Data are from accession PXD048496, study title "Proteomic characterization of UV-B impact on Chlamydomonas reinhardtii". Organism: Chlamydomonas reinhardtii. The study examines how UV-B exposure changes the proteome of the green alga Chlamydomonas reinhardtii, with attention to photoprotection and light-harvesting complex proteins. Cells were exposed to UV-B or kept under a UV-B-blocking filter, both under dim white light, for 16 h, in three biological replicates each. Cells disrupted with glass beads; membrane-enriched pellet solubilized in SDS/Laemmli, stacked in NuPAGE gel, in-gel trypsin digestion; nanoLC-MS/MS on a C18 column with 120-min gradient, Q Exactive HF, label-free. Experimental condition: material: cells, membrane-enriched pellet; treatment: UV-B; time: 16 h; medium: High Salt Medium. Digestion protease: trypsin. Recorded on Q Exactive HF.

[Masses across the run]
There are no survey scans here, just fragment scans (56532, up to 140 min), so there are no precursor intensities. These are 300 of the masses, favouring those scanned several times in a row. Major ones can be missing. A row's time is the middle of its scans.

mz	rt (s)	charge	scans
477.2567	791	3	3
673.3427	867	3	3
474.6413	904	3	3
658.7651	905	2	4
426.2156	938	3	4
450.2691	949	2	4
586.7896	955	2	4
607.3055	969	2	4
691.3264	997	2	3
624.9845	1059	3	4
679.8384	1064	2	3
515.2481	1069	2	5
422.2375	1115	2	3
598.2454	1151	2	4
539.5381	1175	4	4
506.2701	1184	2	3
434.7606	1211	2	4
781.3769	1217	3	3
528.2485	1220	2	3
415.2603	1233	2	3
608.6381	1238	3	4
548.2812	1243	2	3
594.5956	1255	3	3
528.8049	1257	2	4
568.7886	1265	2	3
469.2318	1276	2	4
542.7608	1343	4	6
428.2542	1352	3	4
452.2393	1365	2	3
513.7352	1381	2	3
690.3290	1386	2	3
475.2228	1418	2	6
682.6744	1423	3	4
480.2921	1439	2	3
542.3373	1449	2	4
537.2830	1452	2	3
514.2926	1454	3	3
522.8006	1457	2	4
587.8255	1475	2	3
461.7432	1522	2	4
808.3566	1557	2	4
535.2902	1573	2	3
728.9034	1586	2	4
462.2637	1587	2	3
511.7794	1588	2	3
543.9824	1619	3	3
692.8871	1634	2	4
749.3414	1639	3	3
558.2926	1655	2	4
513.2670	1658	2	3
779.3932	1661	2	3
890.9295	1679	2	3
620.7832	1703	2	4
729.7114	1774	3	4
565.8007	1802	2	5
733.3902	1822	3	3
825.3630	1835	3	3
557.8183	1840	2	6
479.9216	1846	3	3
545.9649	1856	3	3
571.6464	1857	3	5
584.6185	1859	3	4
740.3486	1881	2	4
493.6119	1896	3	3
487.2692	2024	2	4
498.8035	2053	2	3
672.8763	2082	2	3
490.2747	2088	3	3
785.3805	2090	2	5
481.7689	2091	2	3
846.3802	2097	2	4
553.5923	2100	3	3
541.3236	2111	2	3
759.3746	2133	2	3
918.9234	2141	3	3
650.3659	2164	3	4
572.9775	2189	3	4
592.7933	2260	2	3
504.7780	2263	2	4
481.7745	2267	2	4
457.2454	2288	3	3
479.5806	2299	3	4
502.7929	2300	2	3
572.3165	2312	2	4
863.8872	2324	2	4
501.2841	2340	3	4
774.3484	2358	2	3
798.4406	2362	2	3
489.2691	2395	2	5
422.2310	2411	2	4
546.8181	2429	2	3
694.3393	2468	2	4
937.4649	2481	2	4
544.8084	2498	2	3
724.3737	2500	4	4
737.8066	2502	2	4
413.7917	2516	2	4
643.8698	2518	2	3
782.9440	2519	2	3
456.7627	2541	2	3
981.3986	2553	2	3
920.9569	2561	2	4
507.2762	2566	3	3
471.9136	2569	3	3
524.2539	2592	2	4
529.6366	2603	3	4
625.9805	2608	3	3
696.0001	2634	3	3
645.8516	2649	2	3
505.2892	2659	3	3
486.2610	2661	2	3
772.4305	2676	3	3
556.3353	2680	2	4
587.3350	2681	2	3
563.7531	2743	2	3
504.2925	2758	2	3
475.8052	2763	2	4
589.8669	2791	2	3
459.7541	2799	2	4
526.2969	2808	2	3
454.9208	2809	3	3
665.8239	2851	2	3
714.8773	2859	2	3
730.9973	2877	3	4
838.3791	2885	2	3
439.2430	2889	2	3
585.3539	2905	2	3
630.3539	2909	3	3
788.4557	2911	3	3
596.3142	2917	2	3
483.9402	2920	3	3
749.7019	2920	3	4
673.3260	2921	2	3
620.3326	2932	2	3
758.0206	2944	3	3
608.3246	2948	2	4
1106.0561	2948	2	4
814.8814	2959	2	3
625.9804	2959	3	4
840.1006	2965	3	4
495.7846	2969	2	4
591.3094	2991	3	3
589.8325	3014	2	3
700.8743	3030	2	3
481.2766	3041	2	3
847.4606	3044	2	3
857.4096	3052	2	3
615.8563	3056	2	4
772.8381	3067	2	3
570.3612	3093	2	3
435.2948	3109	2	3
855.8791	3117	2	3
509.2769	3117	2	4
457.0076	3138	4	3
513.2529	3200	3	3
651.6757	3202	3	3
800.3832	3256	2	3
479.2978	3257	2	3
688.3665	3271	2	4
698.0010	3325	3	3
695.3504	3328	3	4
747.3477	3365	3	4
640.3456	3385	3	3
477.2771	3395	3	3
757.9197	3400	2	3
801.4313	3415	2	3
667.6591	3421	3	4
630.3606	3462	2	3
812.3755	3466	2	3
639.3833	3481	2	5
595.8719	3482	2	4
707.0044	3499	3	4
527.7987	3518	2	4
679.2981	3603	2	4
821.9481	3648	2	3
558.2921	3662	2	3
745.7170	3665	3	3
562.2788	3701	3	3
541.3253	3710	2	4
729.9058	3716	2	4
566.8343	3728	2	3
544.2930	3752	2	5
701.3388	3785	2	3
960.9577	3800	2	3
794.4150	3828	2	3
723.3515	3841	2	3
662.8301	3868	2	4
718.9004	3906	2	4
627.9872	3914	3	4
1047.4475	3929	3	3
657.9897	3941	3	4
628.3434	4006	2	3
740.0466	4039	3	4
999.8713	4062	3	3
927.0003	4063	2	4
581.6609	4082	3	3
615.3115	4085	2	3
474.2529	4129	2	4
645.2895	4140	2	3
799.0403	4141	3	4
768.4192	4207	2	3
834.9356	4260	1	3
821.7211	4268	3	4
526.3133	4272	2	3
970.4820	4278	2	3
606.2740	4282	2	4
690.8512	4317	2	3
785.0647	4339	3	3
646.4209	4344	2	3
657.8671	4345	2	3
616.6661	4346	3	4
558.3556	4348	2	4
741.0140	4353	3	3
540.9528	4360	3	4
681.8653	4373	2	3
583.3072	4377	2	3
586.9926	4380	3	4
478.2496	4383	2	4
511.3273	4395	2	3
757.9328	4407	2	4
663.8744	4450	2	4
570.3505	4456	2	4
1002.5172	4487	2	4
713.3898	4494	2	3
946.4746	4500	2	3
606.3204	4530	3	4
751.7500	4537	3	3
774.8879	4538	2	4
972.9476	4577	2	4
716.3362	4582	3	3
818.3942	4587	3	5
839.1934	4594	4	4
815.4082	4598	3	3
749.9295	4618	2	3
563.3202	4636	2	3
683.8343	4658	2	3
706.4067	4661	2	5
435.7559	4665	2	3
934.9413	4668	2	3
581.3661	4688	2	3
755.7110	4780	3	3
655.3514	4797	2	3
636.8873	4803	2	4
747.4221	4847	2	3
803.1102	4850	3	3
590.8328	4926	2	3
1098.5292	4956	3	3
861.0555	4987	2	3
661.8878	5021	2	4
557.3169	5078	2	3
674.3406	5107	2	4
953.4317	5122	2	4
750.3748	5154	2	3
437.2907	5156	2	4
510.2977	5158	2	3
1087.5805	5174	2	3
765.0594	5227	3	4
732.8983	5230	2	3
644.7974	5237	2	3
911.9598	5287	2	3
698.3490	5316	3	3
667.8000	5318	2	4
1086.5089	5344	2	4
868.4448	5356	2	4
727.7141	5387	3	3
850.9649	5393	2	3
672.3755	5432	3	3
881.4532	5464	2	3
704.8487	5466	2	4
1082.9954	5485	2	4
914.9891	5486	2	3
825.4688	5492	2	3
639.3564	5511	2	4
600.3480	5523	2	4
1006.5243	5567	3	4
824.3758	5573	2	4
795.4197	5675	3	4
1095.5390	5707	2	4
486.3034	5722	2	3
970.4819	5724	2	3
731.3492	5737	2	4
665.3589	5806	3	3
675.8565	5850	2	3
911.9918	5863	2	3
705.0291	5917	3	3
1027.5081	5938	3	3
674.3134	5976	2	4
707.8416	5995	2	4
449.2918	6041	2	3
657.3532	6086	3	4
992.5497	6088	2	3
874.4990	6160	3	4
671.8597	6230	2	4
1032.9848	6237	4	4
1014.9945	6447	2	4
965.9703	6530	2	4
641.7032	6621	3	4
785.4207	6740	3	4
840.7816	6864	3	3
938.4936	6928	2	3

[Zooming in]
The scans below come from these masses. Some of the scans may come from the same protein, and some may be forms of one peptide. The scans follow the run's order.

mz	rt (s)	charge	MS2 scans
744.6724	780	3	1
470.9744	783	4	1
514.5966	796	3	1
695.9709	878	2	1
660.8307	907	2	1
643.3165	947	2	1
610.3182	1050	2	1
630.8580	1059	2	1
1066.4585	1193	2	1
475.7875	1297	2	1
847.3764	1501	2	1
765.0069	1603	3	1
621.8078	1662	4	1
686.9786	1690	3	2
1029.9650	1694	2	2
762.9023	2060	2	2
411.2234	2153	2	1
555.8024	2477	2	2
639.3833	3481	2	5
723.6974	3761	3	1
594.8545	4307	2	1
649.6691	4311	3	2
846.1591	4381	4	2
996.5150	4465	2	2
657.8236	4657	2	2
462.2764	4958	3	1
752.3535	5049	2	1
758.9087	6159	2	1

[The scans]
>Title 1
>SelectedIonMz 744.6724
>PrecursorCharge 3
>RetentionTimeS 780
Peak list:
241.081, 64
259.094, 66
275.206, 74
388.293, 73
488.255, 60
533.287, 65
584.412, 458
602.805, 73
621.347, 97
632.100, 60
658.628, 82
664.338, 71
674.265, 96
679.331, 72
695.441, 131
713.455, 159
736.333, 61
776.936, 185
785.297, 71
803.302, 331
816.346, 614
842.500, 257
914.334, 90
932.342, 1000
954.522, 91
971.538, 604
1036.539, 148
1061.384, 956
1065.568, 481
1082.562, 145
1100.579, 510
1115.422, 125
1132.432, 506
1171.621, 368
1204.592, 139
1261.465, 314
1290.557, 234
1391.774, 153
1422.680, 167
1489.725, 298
Fragment matches: 932.342 b_8, 1061.384 b_9, 971.538 y_8, 1100.579 y_9, 1132.432 b_10, 584.412 y_5, 1171.621 y_10, 803.302 b_7, 1261.465 b_11, 842.500 y_7, 713.455 y_6, 1082.562 y_9-H2O, 695.441 y_6-H2O, 674.265 b_6, 954.522 y_8-NH3, 914.334 b_8-H2O, 275.206 y_2, 388.293 y_3, 785.297 b_7-H2O, 259.094 internal-EE, 241.081 internal-EE-H2O
Peptide: KADDDEEEEAEEEEPVIKK
Confidence: very high, 99%
Not ruled out: -
Protein: RRM domain-containing protein (CHLRE_06g275100v5, A0A2K3DNK6)

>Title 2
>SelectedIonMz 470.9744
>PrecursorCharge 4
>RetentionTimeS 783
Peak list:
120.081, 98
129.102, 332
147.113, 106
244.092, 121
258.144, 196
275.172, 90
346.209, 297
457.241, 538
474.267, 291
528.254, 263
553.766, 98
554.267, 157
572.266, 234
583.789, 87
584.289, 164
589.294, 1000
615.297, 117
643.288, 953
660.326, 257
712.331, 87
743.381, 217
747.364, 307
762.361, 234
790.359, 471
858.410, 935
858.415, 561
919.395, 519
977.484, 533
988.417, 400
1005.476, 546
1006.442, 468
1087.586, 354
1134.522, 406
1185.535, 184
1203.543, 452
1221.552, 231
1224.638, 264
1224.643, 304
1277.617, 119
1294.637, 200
Fragment matches: 589.294 y_5, 858.410 b_8, 1005.476 b_9, 457.241 y_4-NH3, 977.484 a_9, 1006.442 y_9-NH3, 1203.543 b_11-H2O, 1134.522 b_10, 129.102 y_1-H2O, 747.364 y_7, 346.209 y_3, 474.267 y_4, 660.326 y_6, 572.266 y_5-NH3, 1221.552 b_11, 743.381 b_7, 258.144 y_2-NH3, 244.092 internal-DQ, 147.113 y_1, 120.081 Imm-F, 275.172 y_2
Peptide: SKGYAHVDFESADQAQK
Confidence: very high, 99%
Not ruled out: -
Protein: RRM domain-containing protein (CHLRE_06g275100v5, A0A2K3DNK6)

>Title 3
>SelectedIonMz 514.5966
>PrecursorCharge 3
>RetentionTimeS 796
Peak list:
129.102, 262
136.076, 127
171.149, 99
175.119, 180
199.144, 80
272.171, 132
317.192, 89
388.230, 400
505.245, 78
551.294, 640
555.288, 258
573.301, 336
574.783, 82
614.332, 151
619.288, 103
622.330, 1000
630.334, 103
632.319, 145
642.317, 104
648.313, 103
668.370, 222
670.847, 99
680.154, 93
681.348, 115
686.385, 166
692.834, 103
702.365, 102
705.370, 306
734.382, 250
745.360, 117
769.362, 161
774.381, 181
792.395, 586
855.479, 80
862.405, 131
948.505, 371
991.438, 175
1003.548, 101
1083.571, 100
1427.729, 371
Fragment matches: 622.330 y_6, 551.294 y_5, 792.395 y_8-CH4SO, 388.230 y_4, 573.301 b_7, 705.370 y_7-CH4SO, 555.288 b_7-H2O, 668.370 b_8-H2O, 175.119 y_1, 686.385 b_8, 769.362 y_7, 136.076 Imm-Y, 317.192 y_3
Peptide: AGKGSATLSM(ox)AYAAAR
Confidence: very high, 99%
Not ruled out: -
Protein: malate dehydrogenase (MDH2, P93106)

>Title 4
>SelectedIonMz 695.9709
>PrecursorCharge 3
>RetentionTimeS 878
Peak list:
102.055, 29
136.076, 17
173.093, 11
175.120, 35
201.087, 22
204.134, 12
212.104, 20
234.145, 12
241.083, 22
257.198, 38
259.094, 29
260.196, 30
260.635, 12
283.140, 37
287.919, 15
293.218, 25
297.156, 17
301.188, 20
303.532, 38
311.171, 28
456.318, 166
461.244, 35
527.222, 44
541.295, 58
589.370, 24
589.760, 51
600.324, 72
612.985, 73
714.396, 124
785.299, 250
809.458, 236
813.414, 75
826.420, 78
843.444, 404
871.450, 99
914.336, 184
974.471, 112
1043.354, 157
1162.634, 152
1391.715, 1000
Fragment matches: 843.444 y_7, 785.299 b_7, 914.336 b_8, 456.318 y_4, 714.396 y_6, 826.420 y_7-NH3, 260.196 y_2, 102.055 Imm-E, 297.156 b_3
Peptide: KAD(-h2o)DDEEEEAEEEEPVIK
Confidence: very low, 20%
Not ruled out: KADDD(-h2o)EEEEAEEEEPVIK - very low, 5%; KADD(-h2o)DEEEEAEEEEPVIK - very low, 5%
The fragments leave the site open.
Protein: RRM domain-containing protein (CHLRE_06g275100v5, A0A2K3DNK6), if the peptide is right

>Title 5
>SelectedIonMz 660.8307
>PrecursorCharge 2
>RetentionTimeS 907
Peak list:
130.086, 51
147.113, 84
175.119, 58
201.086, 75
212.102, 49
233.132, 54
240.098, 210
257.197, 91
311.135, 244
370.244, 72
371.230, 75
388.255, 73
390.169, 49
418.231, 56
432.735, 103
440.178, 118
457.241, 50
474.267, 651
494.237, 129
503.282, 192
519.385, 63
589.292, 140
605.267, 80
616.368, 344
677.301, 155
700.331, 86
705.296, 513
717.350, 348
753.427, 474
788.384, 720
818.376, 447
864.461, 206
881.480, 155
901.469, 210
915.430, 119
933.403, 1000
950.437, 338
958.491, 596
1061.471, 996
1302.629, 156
Fragment matches: 933.403 b_8, 1061.471 b_9, 705.296 b_6, 753.427 y_6, 818.376 b_7, 616.368 y_5, 311.135 b_3, 240.098 b_2, 864.461 y_7-NH3, 503.282 y_4, 881.480 y_7, 677.301 a_6, 494.237 internal-QHLD, 440.178 b_4, 432.735 y_7-NH3(2+), 147.113 y_1, 201.086 internal-AE, 371.230 y_3-NH3, 388.255 y_3, 370.244 y_3-H2O, 130.086 y_1-NH3, 212.102 a_2
Peptide: (pyro)-QQAEQHLDQLK
Confidence: very high, 99%
Not ruled out: -
Protein: Importin N-terminal domain-containing protein (CHLRE_01g034000v5, A0A2K3E702)

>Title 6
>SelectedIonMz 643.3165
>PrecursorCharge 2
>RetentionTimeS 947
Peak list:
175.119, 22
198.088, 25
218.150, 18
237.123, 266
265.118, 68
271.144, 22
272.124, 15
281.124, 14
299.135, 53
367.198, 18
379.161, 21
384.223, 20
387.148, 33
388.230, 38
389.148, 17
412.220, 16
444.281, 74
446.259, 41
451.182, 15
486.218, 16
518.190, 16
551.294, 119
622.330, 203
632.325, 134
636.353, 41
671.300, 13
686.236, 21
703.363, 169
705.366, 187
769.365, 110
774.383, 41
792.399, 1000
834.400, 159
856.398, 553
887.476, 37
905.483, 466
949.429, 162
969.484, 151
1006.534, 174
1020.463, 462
Compared with scan 3, the neutral mass is about 256.15 Da lighter. Shared peaks include that scan's y_1, y_4, y_5, y_6 and y_7.
Fragment matches: 792.399 y_8-CH4SO, 856.398 y_8, 905.483 y_9-CH4SO, 622.330 y_6, 705.366 y_7-CH4SO, 1006.534 y_10-CH4SO, 969.484 y_9, 551.294 y_5, 769.365 y_7, 299.135 b_4-H2O, 388.230 y_4, 198.088 b_3-H2O, 175.119 y_1, 412.220 b_5-H2O
Peptide: GSATLSM(ox)AYAAAR
Confidence: very high, 99%
Not ruled out: -
Protein: malate dehydrogenase (MDH2, P93106)
Likely also present: TYADMAGEEVAK, 2+, precursor 642.79. Ions: 218.150 y_2, 265.118 b_2, 446.259 y_4, 451.182 b_4, 632.325 y_6, 703.363 y_7, 834.400 y_8, 949.429 y_9, 1020.463 y_10

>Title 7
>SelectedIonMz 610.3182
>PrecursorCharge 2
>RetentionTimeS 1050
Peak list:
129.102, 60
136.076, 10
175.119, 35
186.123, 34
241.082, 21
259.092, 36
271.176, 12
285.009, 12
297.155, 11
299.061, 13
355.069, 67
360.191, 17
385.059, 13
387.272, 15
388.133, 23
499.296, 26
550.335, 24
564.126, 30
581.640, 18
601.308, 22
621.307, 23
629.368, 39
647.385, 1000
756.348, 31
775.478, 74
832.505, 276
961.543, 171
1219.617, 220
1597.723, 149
Fragment matches: 647.385 y_5, 832.505 y_7, 961.543 y_8, 775.478 y_6, 259.092 b_2, 175.119 y_1, 186.123 internal-GK, 550.335 y_4, 388.133 b_3, 601.308 parent-H2O(2+), 241.082 b_2-H2O, 360.191 internal-PYV, 387.272 y_3, 271.176 y_2-NH3, 136.076 Imm-Y
Peptide: (fo)-TEEGKPYVLR
Confidence: high, 90%
Not ruled out: -
Protein: Aspartate aminotransferase (CHLRE_09g387726v5, A8J129)

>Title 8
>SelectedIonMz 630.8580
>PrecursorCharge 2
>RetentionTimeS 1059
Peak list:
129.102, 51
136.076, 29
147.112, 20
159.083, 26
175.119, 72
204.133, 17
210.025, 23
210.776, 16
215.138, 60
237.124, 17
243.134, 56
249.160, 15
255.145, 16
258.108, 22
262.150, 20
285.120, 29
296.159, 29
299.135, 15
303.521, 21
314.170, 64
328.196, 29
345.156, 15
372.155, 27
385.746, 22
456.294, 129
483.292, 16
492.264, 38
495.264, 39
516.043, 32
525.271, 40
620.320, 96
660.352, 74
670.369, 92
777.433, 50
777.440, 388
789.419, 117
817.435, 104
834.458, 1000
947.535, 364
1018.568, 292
Fragment matches: 834.458 y_8, 777.440 y_7, 947.535 y_9, 1018.568 y_10, 456.294 y_4, 817.435 y_8-NH3, 175.119 y_1, 314.170 b_3, 215.138 a_2, 243.134 b_2, 296.159 b_3-H2O
Peptide: ELALGPSHPAIR
Confidence: very high, 99%
Not ruled out: -
Protein: Aspartate aminotransferase (CHLRE_09g387726v5, A8J129)

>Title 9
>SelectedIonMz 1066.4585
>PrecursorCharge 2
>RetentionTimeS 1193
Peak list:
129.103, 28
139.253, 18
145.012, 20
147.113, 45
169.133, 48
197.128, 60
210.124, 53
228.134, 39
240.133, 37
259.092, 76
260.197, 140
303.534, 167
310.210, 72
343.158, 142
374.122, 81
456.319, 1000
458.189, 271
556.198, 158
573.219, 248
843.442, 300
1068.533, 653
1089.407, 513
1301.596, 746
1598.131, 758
Fragment matches: 456.319 y_4, 1301.596 y_11, 1089.407 b_9, 843.442 y_7, 458.189 b_4, 573.219 b_5, 556.198 b_5-NH3, 343.158 b_3, 260.197 y_2, 374.122 internal-DEE, 259.092 internal-EE, 310.210 internal-PVI, 197.128 internal-PV, 210.124 b_2-H2O, 169.133 internal-PV-CO, 147.113 y_1, 228.134 b_2, 129.103 a_1
Peptide: (fo)-KADDDEEEEAEEEEPVIK
Confidence: high, 85%
Not ruled out: -
Protein: RRM domain-containing protein (CHLRE_06g275100v5, A0A2K3DNK6)

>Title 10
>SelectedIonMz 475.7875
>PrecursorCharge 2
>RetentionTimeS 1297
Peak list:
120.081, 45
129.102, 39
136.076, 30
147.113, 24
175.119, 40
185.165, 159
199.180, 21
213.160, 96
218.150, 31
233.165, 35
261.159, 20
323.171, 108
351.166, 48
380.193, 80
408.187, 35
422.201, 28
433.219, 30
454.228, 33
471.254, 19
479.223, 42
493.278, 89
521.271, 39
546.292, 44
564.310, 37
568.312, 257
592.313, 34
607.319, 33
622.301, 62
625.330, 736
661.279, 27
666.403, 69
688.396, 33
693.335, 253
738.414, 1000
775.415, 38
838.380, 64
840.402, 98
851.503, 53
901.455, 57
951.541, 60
Fragment matches: 738.414 y_8, 625.330 y_7, 568.312 y_6, 185.165 a_2, 213.160 b_2, 851.503 y_9, 351.166 internal-PN(-nh3)GV, 129.102 y_1-H2O, 454.228 y_5-NH3, 218.150 y_2, 422.201 internal-PN(-nh3)GVA, 147.113 y_1, 471.254 y_5
Peptide: VLLGPN(-nh3)GVAK
Confidence: moderate, 70%
Not ruled out: -
Protein: malate dehydrogenase (MDH2, P93106), if the peptide is right

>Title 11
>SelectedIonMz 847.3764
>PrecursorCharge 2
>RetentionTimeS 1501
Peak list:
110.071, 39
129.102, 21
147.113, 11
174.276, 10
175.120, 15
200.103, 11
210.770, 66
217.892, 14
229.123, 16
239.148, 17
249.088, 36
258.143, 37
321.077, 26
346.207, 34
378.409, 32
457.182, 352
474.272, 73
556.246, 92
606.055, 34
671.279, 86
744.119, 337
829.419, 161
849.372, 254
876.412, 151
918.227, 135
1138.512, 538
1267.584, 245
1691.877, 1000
Relative to scan 2, this peptide measures about 187.13 Da lighter. Recurring here: scan 2's y_1, y_3 and y_4. Moved by the same mass: scan 2's b_7 to 556.246 (b_5 here), b_8 to 671.279 (b_6 here).
Fragment matches: 1138.512 y_10, 457.182 b_4, 876.412 y_8, 556.246 b_5, 671.279 b_6, 474.272 y_4, 110.071 Imm-H, 258.143 y_2-NH3, 249.088 b_2, 346.207 y_3, 129.102 y_1-H2O, 147.113 y_1
Peptide: (fo)-GYAHVDFESADQAQK
Confidence: high, 85%
Not ruled out: -
Protein: RRM domain-containing protein (CHLRE_06g275100v5, A0A2K3DNK6)

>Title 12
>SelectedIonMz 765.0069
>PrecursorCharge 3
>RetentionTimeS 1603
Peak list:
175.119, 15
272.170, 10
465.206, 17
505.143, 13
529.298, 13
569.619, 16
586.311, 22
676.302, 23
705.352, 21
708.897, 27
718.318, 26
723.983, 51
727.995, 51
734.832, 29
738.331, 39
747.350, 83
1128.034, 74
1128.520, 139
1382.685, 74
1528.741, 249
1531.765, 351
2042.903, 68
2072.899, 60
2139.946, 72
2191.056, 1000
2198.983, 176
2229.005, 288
Fragment matches: no assignments
Peptide: no peptide assigned

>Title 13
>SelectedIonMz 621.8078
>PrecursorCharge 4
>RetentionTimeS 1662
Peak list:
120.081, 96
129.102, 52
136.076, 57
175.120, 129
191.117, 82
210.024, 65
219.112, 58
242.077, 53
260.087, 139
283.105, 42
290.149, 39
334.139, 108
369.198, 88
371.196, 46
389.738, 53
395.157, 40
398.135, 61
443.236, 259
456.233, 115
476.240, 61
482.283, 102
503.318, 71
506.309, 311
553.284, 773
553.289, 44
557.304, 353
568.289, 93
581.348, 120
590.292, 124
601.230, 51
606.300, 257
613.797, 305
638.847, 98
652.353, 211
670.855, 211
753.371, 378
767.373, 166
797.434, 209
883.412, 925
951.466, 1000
Fragment matches: 951.466 y_9, 553.284 y_5, 652.353 y_6, 767.373 y_7, 175.120 y_1, 456.233 y_4, 120.081 Imm-F, 568.289 y_11(2+), 369.198 y_3, 191.117 a_2, 476.240 y_9(2+), 219.112 b_2, 290.149 b_3
Peptide: AFAAC(cam)KPVAAFTGGPSPSDVPSGHR
Confidence: high, 90%
Not ruled out: -
Protein: Histone deacetylase interacting domain-containing protein (CHLRE_03g180800v5, A0A2K3DXQ9)

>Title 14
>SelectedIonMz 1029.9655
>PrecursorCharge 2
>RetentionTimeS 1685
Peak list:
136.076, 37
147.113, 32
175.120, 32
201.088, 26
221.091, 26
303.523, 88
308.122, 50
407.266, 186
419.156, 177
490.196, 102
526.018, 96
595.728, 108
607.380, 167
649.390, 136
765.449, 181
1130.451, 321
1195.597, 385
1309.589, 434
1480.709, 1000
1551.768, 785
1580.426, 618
Fragment matches: 1480.709 y_15, 1195.597 y_11, 407.266 y_3, 765.449 y_7, 419.156 b_4-H2O, 607.380 y_5, 490.196 b_5-H2O, 136.076 Imm-Y, 147.113 y_1, 221.091 internal-YG
Peptide: ESYGAAGNGGGDEEGTTVFIK
Confidence: high, 90%
Not ruled out: -
Protein: RRM domain-containing protein (CHLRE_06g275100v5, A0A2K3DNK6)

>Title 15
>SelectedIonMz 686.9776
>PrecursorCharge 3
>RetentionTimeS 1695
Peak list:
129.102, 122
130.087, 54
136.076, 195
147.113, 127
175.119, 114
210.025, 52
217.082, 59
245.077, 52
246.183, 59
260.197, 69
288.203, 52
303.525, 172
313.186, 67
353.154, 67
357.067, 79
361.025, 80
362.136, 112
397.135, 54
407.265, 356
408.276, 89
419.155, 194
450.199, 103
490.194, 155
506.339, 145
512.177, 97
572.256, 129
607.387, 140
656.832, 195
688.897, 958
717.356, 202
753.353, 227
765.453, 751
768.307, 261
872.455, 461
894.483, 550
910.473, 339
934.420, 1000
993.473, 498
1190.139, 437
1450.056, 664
Same neutral mass as scan 14, in a different charge state and at about the same time. Shared peaks include scan 14's y_1, y_3, y_5 and y_7.
Fragment matches: 765.453 y_7, 407.265 y_3, 136.076 Imm-Y, 419.155 b_4-H2O, 490.194 b_5-H2O, 506.339 y_4, 607.387 y_5, 147.113 y_1, 129.102 y_1-H2O, 362.136 b_3-H2O, 260.197 y_2, 217.082 b_2, 130.087 y_1-NH3
Peptide: ESYGAAGNGGGDEEGTTVFIK
Confidence: high, 90%
Not ruled out: -
Protein: RRM domain-containing protein (CHLRE_06g275100v5, A0A2K3DNK6)

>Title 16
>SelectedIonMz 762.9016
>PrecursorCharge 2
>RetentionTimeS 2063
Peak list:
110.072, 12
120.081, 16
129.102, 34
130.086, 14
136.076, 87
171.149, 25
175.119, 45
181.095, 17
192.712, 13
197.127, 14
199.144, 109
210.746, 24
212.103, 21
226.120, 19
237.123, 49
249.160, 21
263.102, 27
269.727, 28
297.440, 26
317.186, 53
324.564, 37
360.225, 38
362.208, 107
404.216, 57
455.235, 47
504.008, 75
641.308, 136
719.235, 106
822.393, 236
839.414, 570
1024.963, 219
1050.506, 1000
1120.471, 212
Fragment matches: 1050.506 y_9, 839.414 y_7, 822.393 y_7-NH3, 641.308 y_5, 199.144 b_2, 362.208 b_3, 136.076 Imm-Y, 455.235 y_4, 129.102 y_1-H2O, 171.149 a_2, 212.103 internal-PN, 130.086 y_1-NH3, 110.072 Imm-H
Peptide: VVYLPNPTWGNHK
Confidence: very high, 99%
Not ruled out: -
Protein: Aspartate aminotransferase (CHLRE_09g387726v5, A8J129)

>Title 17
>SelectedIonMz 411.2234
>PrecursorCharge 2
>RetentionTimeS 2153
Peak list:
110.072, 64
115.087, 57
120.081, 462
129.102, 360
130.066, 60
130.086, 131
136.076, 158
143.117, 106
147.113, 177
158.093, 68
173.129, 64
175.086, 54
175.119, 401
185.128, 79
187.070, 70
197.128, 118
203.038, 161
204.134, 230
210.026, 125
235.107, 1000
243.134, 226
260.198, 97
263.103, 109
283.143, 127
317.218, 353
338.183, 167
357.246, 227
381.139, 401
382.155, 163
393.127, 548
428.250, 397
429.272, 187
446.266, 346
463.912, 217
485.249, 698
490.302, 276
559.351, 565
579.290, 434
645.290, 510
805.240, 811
Fragment matches: 235.107 a_2, 559.351 y_5, 120.081 Imm-F, 428.250 y_4-H2O, 129.102 y_1-H2O, 317.218 y_3, 446.266 y_4, 204.134 y_2, 147.113 y_1, 130.086 y_1-NH3, 263.103 b_2
Peptide: DFLEIGK
Confidence: very high, 99%
Not ruled out: -
Protein: Uncharacterized protein (CHLRE_02g078507v5, A8IAE5)

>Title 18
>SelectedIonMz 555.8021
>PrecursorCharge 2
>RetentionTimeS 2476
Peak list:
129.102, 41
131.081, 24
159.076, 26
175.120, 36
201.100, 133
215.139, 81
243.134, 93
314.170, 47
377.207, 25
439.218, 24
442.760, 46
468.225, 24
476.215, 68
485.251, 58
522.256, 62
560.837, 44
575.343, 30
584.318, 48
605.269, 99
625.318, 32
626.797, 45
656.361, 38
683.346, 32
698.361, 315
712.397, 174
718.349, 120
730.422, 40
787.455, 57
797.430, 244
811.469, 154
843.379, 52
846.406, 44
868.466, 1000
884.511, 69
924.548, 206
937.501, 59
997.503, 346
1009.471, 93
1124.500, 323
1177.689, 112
Fragment matches: 868.466 y_7, 997.503 y_8, 698.361 y_5, 797.430 y_6, 243.134 b_2, 215.139 a_2, 485.251 y_3, 584.318 y_4, 314.170 b_3, 175.120 y_1, 468.225 y_3-NH3
Peptide: LEAVNVYFR
Confidence: very high, 99%
Not ruled out: -
Protein: Phosphoenolpyruvate carboxylase 1 (Ppc1, P81831)

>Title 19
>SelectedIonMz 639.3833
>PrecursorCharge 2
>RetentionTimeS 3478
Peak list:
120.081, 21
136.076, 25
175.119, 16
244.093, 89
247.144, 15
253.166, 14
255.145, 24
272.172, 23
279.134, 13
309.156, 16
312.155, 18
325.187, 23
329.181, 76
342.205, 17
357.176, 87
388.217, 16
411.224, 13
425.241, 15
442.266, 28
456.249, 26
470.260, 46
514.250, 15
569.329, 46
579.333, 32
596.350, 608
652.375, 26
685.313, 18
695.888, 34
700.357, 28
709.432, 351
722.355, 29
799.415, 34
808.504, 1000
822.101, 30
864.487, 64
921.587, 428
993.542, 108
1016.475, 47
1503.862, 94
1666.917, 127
Fragment matches: 808.504 y_8, 596.350 y_6, 921.587 y_9, 709.432 y_7, 244.093 b_3, 357.176 b_4, 329.181 a_4, 569.329 b_6, 470.260 b_5, 442.266 a_5, 255.145 y_2-NH3, 325.187 internal-PAGV, 272.172 y_2, 342.205 internal-DLI, 175.119 y_1
Peptide: GADLIVIPAGVPR
Confidence: very high, 99%
Not ruled out: -
Protein: malate dehydrogenase (MDH2, P93106)

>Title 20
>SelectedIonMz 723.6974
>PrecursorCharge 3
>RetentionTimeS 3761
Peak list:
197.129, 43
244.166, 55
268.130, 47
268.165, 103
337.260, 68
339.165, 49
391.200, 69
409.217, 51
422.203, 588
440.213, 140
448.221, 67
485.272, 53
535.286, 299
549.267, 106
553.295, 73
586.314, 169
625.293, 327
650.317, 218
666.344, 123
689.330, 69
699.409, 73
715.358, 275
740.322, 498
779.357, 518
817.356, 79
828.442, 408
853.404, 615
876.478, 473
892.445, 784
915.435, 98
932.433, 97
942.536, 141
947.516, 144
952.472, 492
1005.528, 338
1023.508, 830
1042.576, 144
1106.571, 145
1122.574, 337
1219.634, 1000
Fragment matches: 1219.634 y_11, 1023.508 y_9, 853.404 y_7, 740.322 y_6, 952.472 y_8, 1122.574 y_10, 625.293 y_5, 268.165 internal-PVA, 932.433 b_9-H2O, 689.330 b_6-H2O, 409.217 y_3, 197.129 internal-VP
Peptide: NQYTTVSGVPVAVLDSEYAR
Confidence: high, 90%
Not ruled out: -
Protein: Uncharacterized protein (CHLRE_02g078507v5, A8IAE5)

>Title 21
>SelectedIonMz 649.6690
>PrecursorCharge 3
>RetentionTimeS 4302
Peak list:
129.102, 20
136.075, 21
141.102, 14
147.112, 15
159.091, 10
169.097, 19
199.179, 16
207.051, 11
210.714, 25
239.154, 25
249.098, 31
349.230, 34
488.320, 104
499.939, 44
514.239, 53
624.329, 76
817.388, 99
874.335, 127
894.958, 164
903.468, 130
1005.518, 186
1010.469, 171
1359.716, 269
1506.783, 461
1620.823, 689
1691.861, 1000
Fragment matches: 1691.861 y_15, 1620.823 y_14, 1506.783 y_13, 1359.716 y_12, 894.958 y_16(2+), 488.320 y_4, 169.097 internal-PA, 141.102 internal-PA-CO
Peptide: TGPANFLSGLRDDDSLLR
Confidence: high, 90%
Not ruled out: -
Protein: Phosphoenolpyruvate carboxylase 1 (Ppc1, P81831)

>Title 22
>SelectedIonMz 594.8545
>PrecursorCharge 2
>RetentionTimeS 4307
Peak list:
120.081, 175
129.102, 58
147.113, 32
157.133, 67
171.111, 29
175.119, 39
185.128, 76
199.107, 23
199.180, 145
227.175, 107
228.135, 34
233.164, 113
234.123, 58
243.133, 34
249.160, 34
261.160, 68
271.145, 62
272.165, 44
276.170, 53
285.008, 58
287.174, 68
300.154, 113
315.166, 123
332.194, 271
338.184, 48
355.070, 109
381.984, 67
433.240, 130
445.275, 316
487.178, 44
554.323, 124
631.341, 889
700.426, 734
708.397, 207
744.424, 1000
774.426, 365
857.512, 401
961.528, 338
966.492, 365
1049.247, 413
Fragment matches: 744.424 b_7, 631.341 y_6, 857.512 b_8, 445.275 b_4, 332.194 b_3, 120.081 Imm-F, 199.180 internal-LL-CO, 315.166 y_3-NH3, 300.154 internal-LGE, 233.164 internal-FL-CO, 227.175 internal-LL, 185.128 b_2, 261.160 internal-FL, 157.133 a_2, 129.102 y_1-H2O, 243.133 internal-EL, 147.113 y_1, 171.111 internal-LG
Peptide: LAFLLGELQGK
Confidence: very high, 99%
Not ruled out: -
Protein: Phosphoenolpyruvate carboxylase 1 (Ppc1, P81831)

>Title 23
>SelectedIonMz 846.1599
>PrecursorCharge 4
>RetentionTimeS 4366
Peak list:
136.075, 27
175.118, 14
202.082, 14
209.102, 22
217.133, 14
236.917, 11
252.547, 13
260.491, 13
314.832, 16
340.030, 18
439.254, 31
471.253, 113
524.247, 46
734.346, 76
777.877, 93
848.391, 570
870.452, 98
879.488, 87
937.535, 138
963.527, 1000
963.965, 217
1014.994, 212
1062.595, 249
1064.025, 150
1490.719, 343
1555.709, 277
Fragment matches: 963.527 y_9, 848.391 b_8, 1062.595 y_10, 963.965 y_18(2+), 1064.025 y_20(2+), 734.346 b_7, 136.075 Imm-Y, 209.102 b_2, 175.118 y_1
Peptide: AHPEVAENPFYVTGESYAGHYVPAVSSAIYR
Confidence: high, 90%
Not ruled out: -
Protein: Carboxypeptidase (CHLRE_06g279400v5, A8J1Y2)

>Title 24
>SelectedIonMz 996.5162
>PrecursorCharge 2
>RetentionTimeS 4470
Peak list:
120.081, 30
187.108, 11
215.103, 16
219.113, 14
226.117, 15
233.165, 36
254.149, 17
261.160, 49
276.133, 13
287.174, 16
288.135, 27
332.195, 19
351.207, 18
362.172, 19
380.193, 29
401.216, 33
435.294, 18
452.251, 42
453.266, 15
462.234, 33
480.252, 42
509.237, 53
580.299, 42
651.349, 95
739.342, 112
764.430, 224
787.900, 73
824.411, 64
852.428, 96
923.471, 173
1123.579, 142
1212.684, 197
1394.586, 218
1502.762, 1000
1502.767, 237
Fragment matches: 1502.767 y_14, 764.430 y_7, 1123.579 y_10, 852.428 b_9-NH3, 651.349 y_6, 509.237 internal-PGPQE, 261.160 b_2, 452.251 y_4, 580.299 y_5, 233.165 a_2, 401.216 b_4-H2O, 120.081 Imm-F, 380.193 internal-PGPQ, 332.195 b_3, 226.117 internal-APG
Peptide: LFASAPGPQEMVLAQSFAK
Confidence: high, 90%
Not ruled out: -
Protein: Aspartate aminotransferase (CHLRE_09g387726v5, A8J129)

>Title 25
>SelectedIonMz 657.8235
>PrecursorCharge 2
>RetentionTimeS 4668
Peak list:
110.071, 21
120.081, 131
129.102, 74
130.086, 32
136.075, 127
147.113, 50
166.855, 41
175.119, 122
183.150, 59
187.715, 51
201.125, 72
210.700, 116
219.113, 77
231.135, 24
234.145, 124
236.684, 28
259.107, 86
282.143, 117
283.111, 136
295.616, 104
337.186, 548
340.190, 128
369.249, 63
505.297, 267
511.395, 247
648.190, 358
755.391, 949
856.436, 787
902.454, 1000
Fragment matches: 902.454 y_8, 755.391 y_7, 505.297 y_5, 120.081 Imm-F, 136.075 Imm-Y, 234.145 y_2, 282.143 b_3, 129.102 y_1-H2O, 201.125 internal-LS, 147.113 y_1, 130.086 y_1-NH3
Peptide: (pyro)-QIGMFSYTGLSK
Confidence: very high, 99%
Not ruled out: -
Protein: Aspartate aminotransferase (CHLRE_09g387726v5, A8J129)

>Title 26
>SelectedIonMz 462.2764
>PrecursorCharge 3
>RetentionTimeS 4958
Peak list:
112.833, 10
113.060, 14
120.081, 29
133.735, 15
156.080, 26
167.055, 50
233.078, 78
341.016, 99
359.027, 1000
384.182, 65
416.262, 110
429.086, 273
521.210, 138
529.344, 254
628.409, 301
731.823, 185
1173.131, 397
Fragment matches: 628.409 y_5, 529.344 y_4, 416.262 y_3
Peptide: TASDVLAVVLLQR
Confidence: high, 90%
Not ruled out: -
Protein: Phosphoenolpyruvate carboxylase 1 (Ppc1, P81831)

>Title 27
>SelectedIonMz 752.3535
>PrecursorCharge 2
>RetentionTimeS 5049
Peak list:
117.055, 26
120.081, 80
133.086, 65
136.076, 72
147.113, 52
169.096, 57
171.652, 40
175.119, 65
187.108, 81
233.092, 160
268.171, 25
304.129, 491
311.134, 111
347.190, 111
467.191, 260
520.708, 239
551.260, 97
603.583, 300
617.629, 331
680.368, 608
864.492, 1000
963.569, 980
Fragment matches: 304.129 b_3, 467.191 b_4, 233.092 b_2, 347.190 y_3, 120.081 Imm-F, 136.076 Imm-Y, 147.113 y_1
Peptide: (fo)-GFAYIEFDSVEAK
Confidence: low, 40%
Not ruled out: -
Protein: RRM domain-containing protein (CHLRE_06g275100v5, A0A2K3DNK6), if the peptide is right

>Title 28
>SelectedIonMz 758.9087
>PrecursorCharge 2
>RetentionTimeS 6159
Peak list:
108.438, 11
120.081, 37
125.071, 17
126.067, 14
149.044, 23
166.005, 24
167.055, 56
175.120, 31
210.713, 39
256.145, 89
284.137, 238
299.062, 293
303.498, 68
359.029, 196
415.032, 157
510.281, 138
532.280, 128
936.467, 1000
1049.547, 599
Fragment matches: 936.467 y_7, 1049.547 y_8, 284.137 internal-PW, 532.280 y_4, 256.145 internal-PW-CO, 120.081 Imm-F, 175.120 y_1
Peptide: AIPWIFAWTQQR
Confidence: high, 90%
Not ruled out: -
Protein: Phosphoenolpyruvate carboxylase 1 (Ppc1, P81831)

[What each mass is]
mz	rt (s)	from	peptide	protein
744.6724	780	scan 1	KADDDEEEEAEEEEPVIKK	RRM domain-containing protein (A0A2K3DNK6)
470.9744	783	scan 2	SKGYAHVDFESADQAQK	RRM domain-containing protein (A0A2K3DNK6)
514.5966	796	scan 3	AGKGSATLSM(ox)AYAAAR	MDH2
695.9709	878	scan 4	KAD(-h2o)DDEEEEAEEEEPVIK (only a guess)	RRM domain-containing protein (A0A2K3DNK6), if the peptide is right
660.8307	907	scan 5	(pyro)-QQAEQHLDQLK	Importin N-terminal domain-containing protein (A0A2K3E702)
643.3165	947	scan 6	GSATLSM(ox)AYAAAR	MDH2
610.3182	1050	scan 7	(fo)-TEEGKPYVLR	Aspartate aminotransferase (A8J129)
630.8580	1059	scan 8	ELALGPSHPAIR	Aspartate aminotransferase (A8J129)
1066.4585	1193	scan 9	(fo)-KADDDEEEEAEEEEPVIK	RRM domain-containing protein (A0A2K3DNK6)
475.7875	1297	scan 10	VLLGPN(-nh3)GVAK (uncertain)	MDH2, if the peptide is right
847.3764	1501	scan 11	(fo)-GYAHVDFESADQAQK	RRM domain-containing protein (A0A2K3DNK6)
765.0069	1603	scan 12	unassigned	-
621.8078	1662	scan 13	AFAAC(cam)KPVAAFTGGPSPSDVPSGHR	Histone deacetylase interacting domain-containing protein (A0A2K3DXQ9)
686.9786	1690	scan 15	ESYGAAGNGGGDEEGTTVFIK	RRM domain-containing protein (A0A2K3DNK6)
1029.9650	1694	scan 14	ESYGAAGNGGGDEEGTTVFIK	RRM domain-containing protein (A0A2K3DNK6)
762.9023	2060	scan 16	VVYLPNPTWGNHK	Aspartate aminotransferase (A8J129)
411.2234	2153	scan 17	DFLEIGK	Uncharacterized protein (A8IAE5)
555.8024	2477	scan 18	LEAVNVYFR	Ppc1
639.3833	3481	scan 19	GADLIVIPAGVPR	MDH2
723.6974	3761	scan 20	NQYTTVSGVPVAVLDSEYAR	Uncharacterized protein (A8IAE5)
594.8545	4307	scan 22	LAFLLGELQGK	Ppc1
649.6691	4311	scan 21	TGPANFLSGLRDDDSLLR	Ppc1
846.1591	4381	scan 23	AHPEVAENPFYVTGESYAGHYVPAVSSAIYR	Carboxypeptidase (A8J1Y2)
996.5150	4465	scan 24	LFASAPGPQEMVLAQSFAK	Aspartate aminotransferase (A8J129)
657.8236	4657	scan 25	(pyro)-QIGMFSYTGLSK	Aspartate aminotransferase (A8J129)
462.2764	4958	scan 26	TASDVLAVVLLQR	Ppc1
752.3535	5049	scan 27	(fo)-GFAYIEFDSVEAK (only a guess)	RRM domain-containing protein (A0A2K3DNK6), if the peptide is right
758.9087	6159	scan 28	AIPWIFAWTQQR	Ppc1

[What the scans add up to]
- Scans 1, 2, 9, 11, 14 and 15: 5 peptides of RRM domain-containing protein (CHLRE_06g275100v5, A0A2K3DNK6). These scans cover residues 206-224, 287-303 and 329-349 of its 519 residues. Scans 4 and 27 may belong here too.
- Scans 3, 6 and 19: 3 peptides of malate dehydrogenase (MDH2, P93106). These scans cover residues 104-116 and 254-269 of its 355 residues. Scan 10 may belong here too.
- Scans 7, 8, 16, 24 and 25: 5 peptides of Aspartate aminotransferase (CHLRE_09g387726v5, A8J129). These scans cover residues 62-71, 105-116, 150-162, 259-277 and 375-386 of its 433 residues.
- Scans 17 and 20: 2 peptides of Uncharacterized protein (CHLRE_02g078507v5, A8IAE5). These scans cover residues 111-130 and 221-227 of its 227 residues.
- Scans 18, 21, 22, 26 and 28: 5 peptides of Phosphoenolpyruvate carboxylase 1 (Ppc1, P81831). These scans cover residues 20-37, 299-307, 485-495, 537-549 and 771-782 of its 974 residues.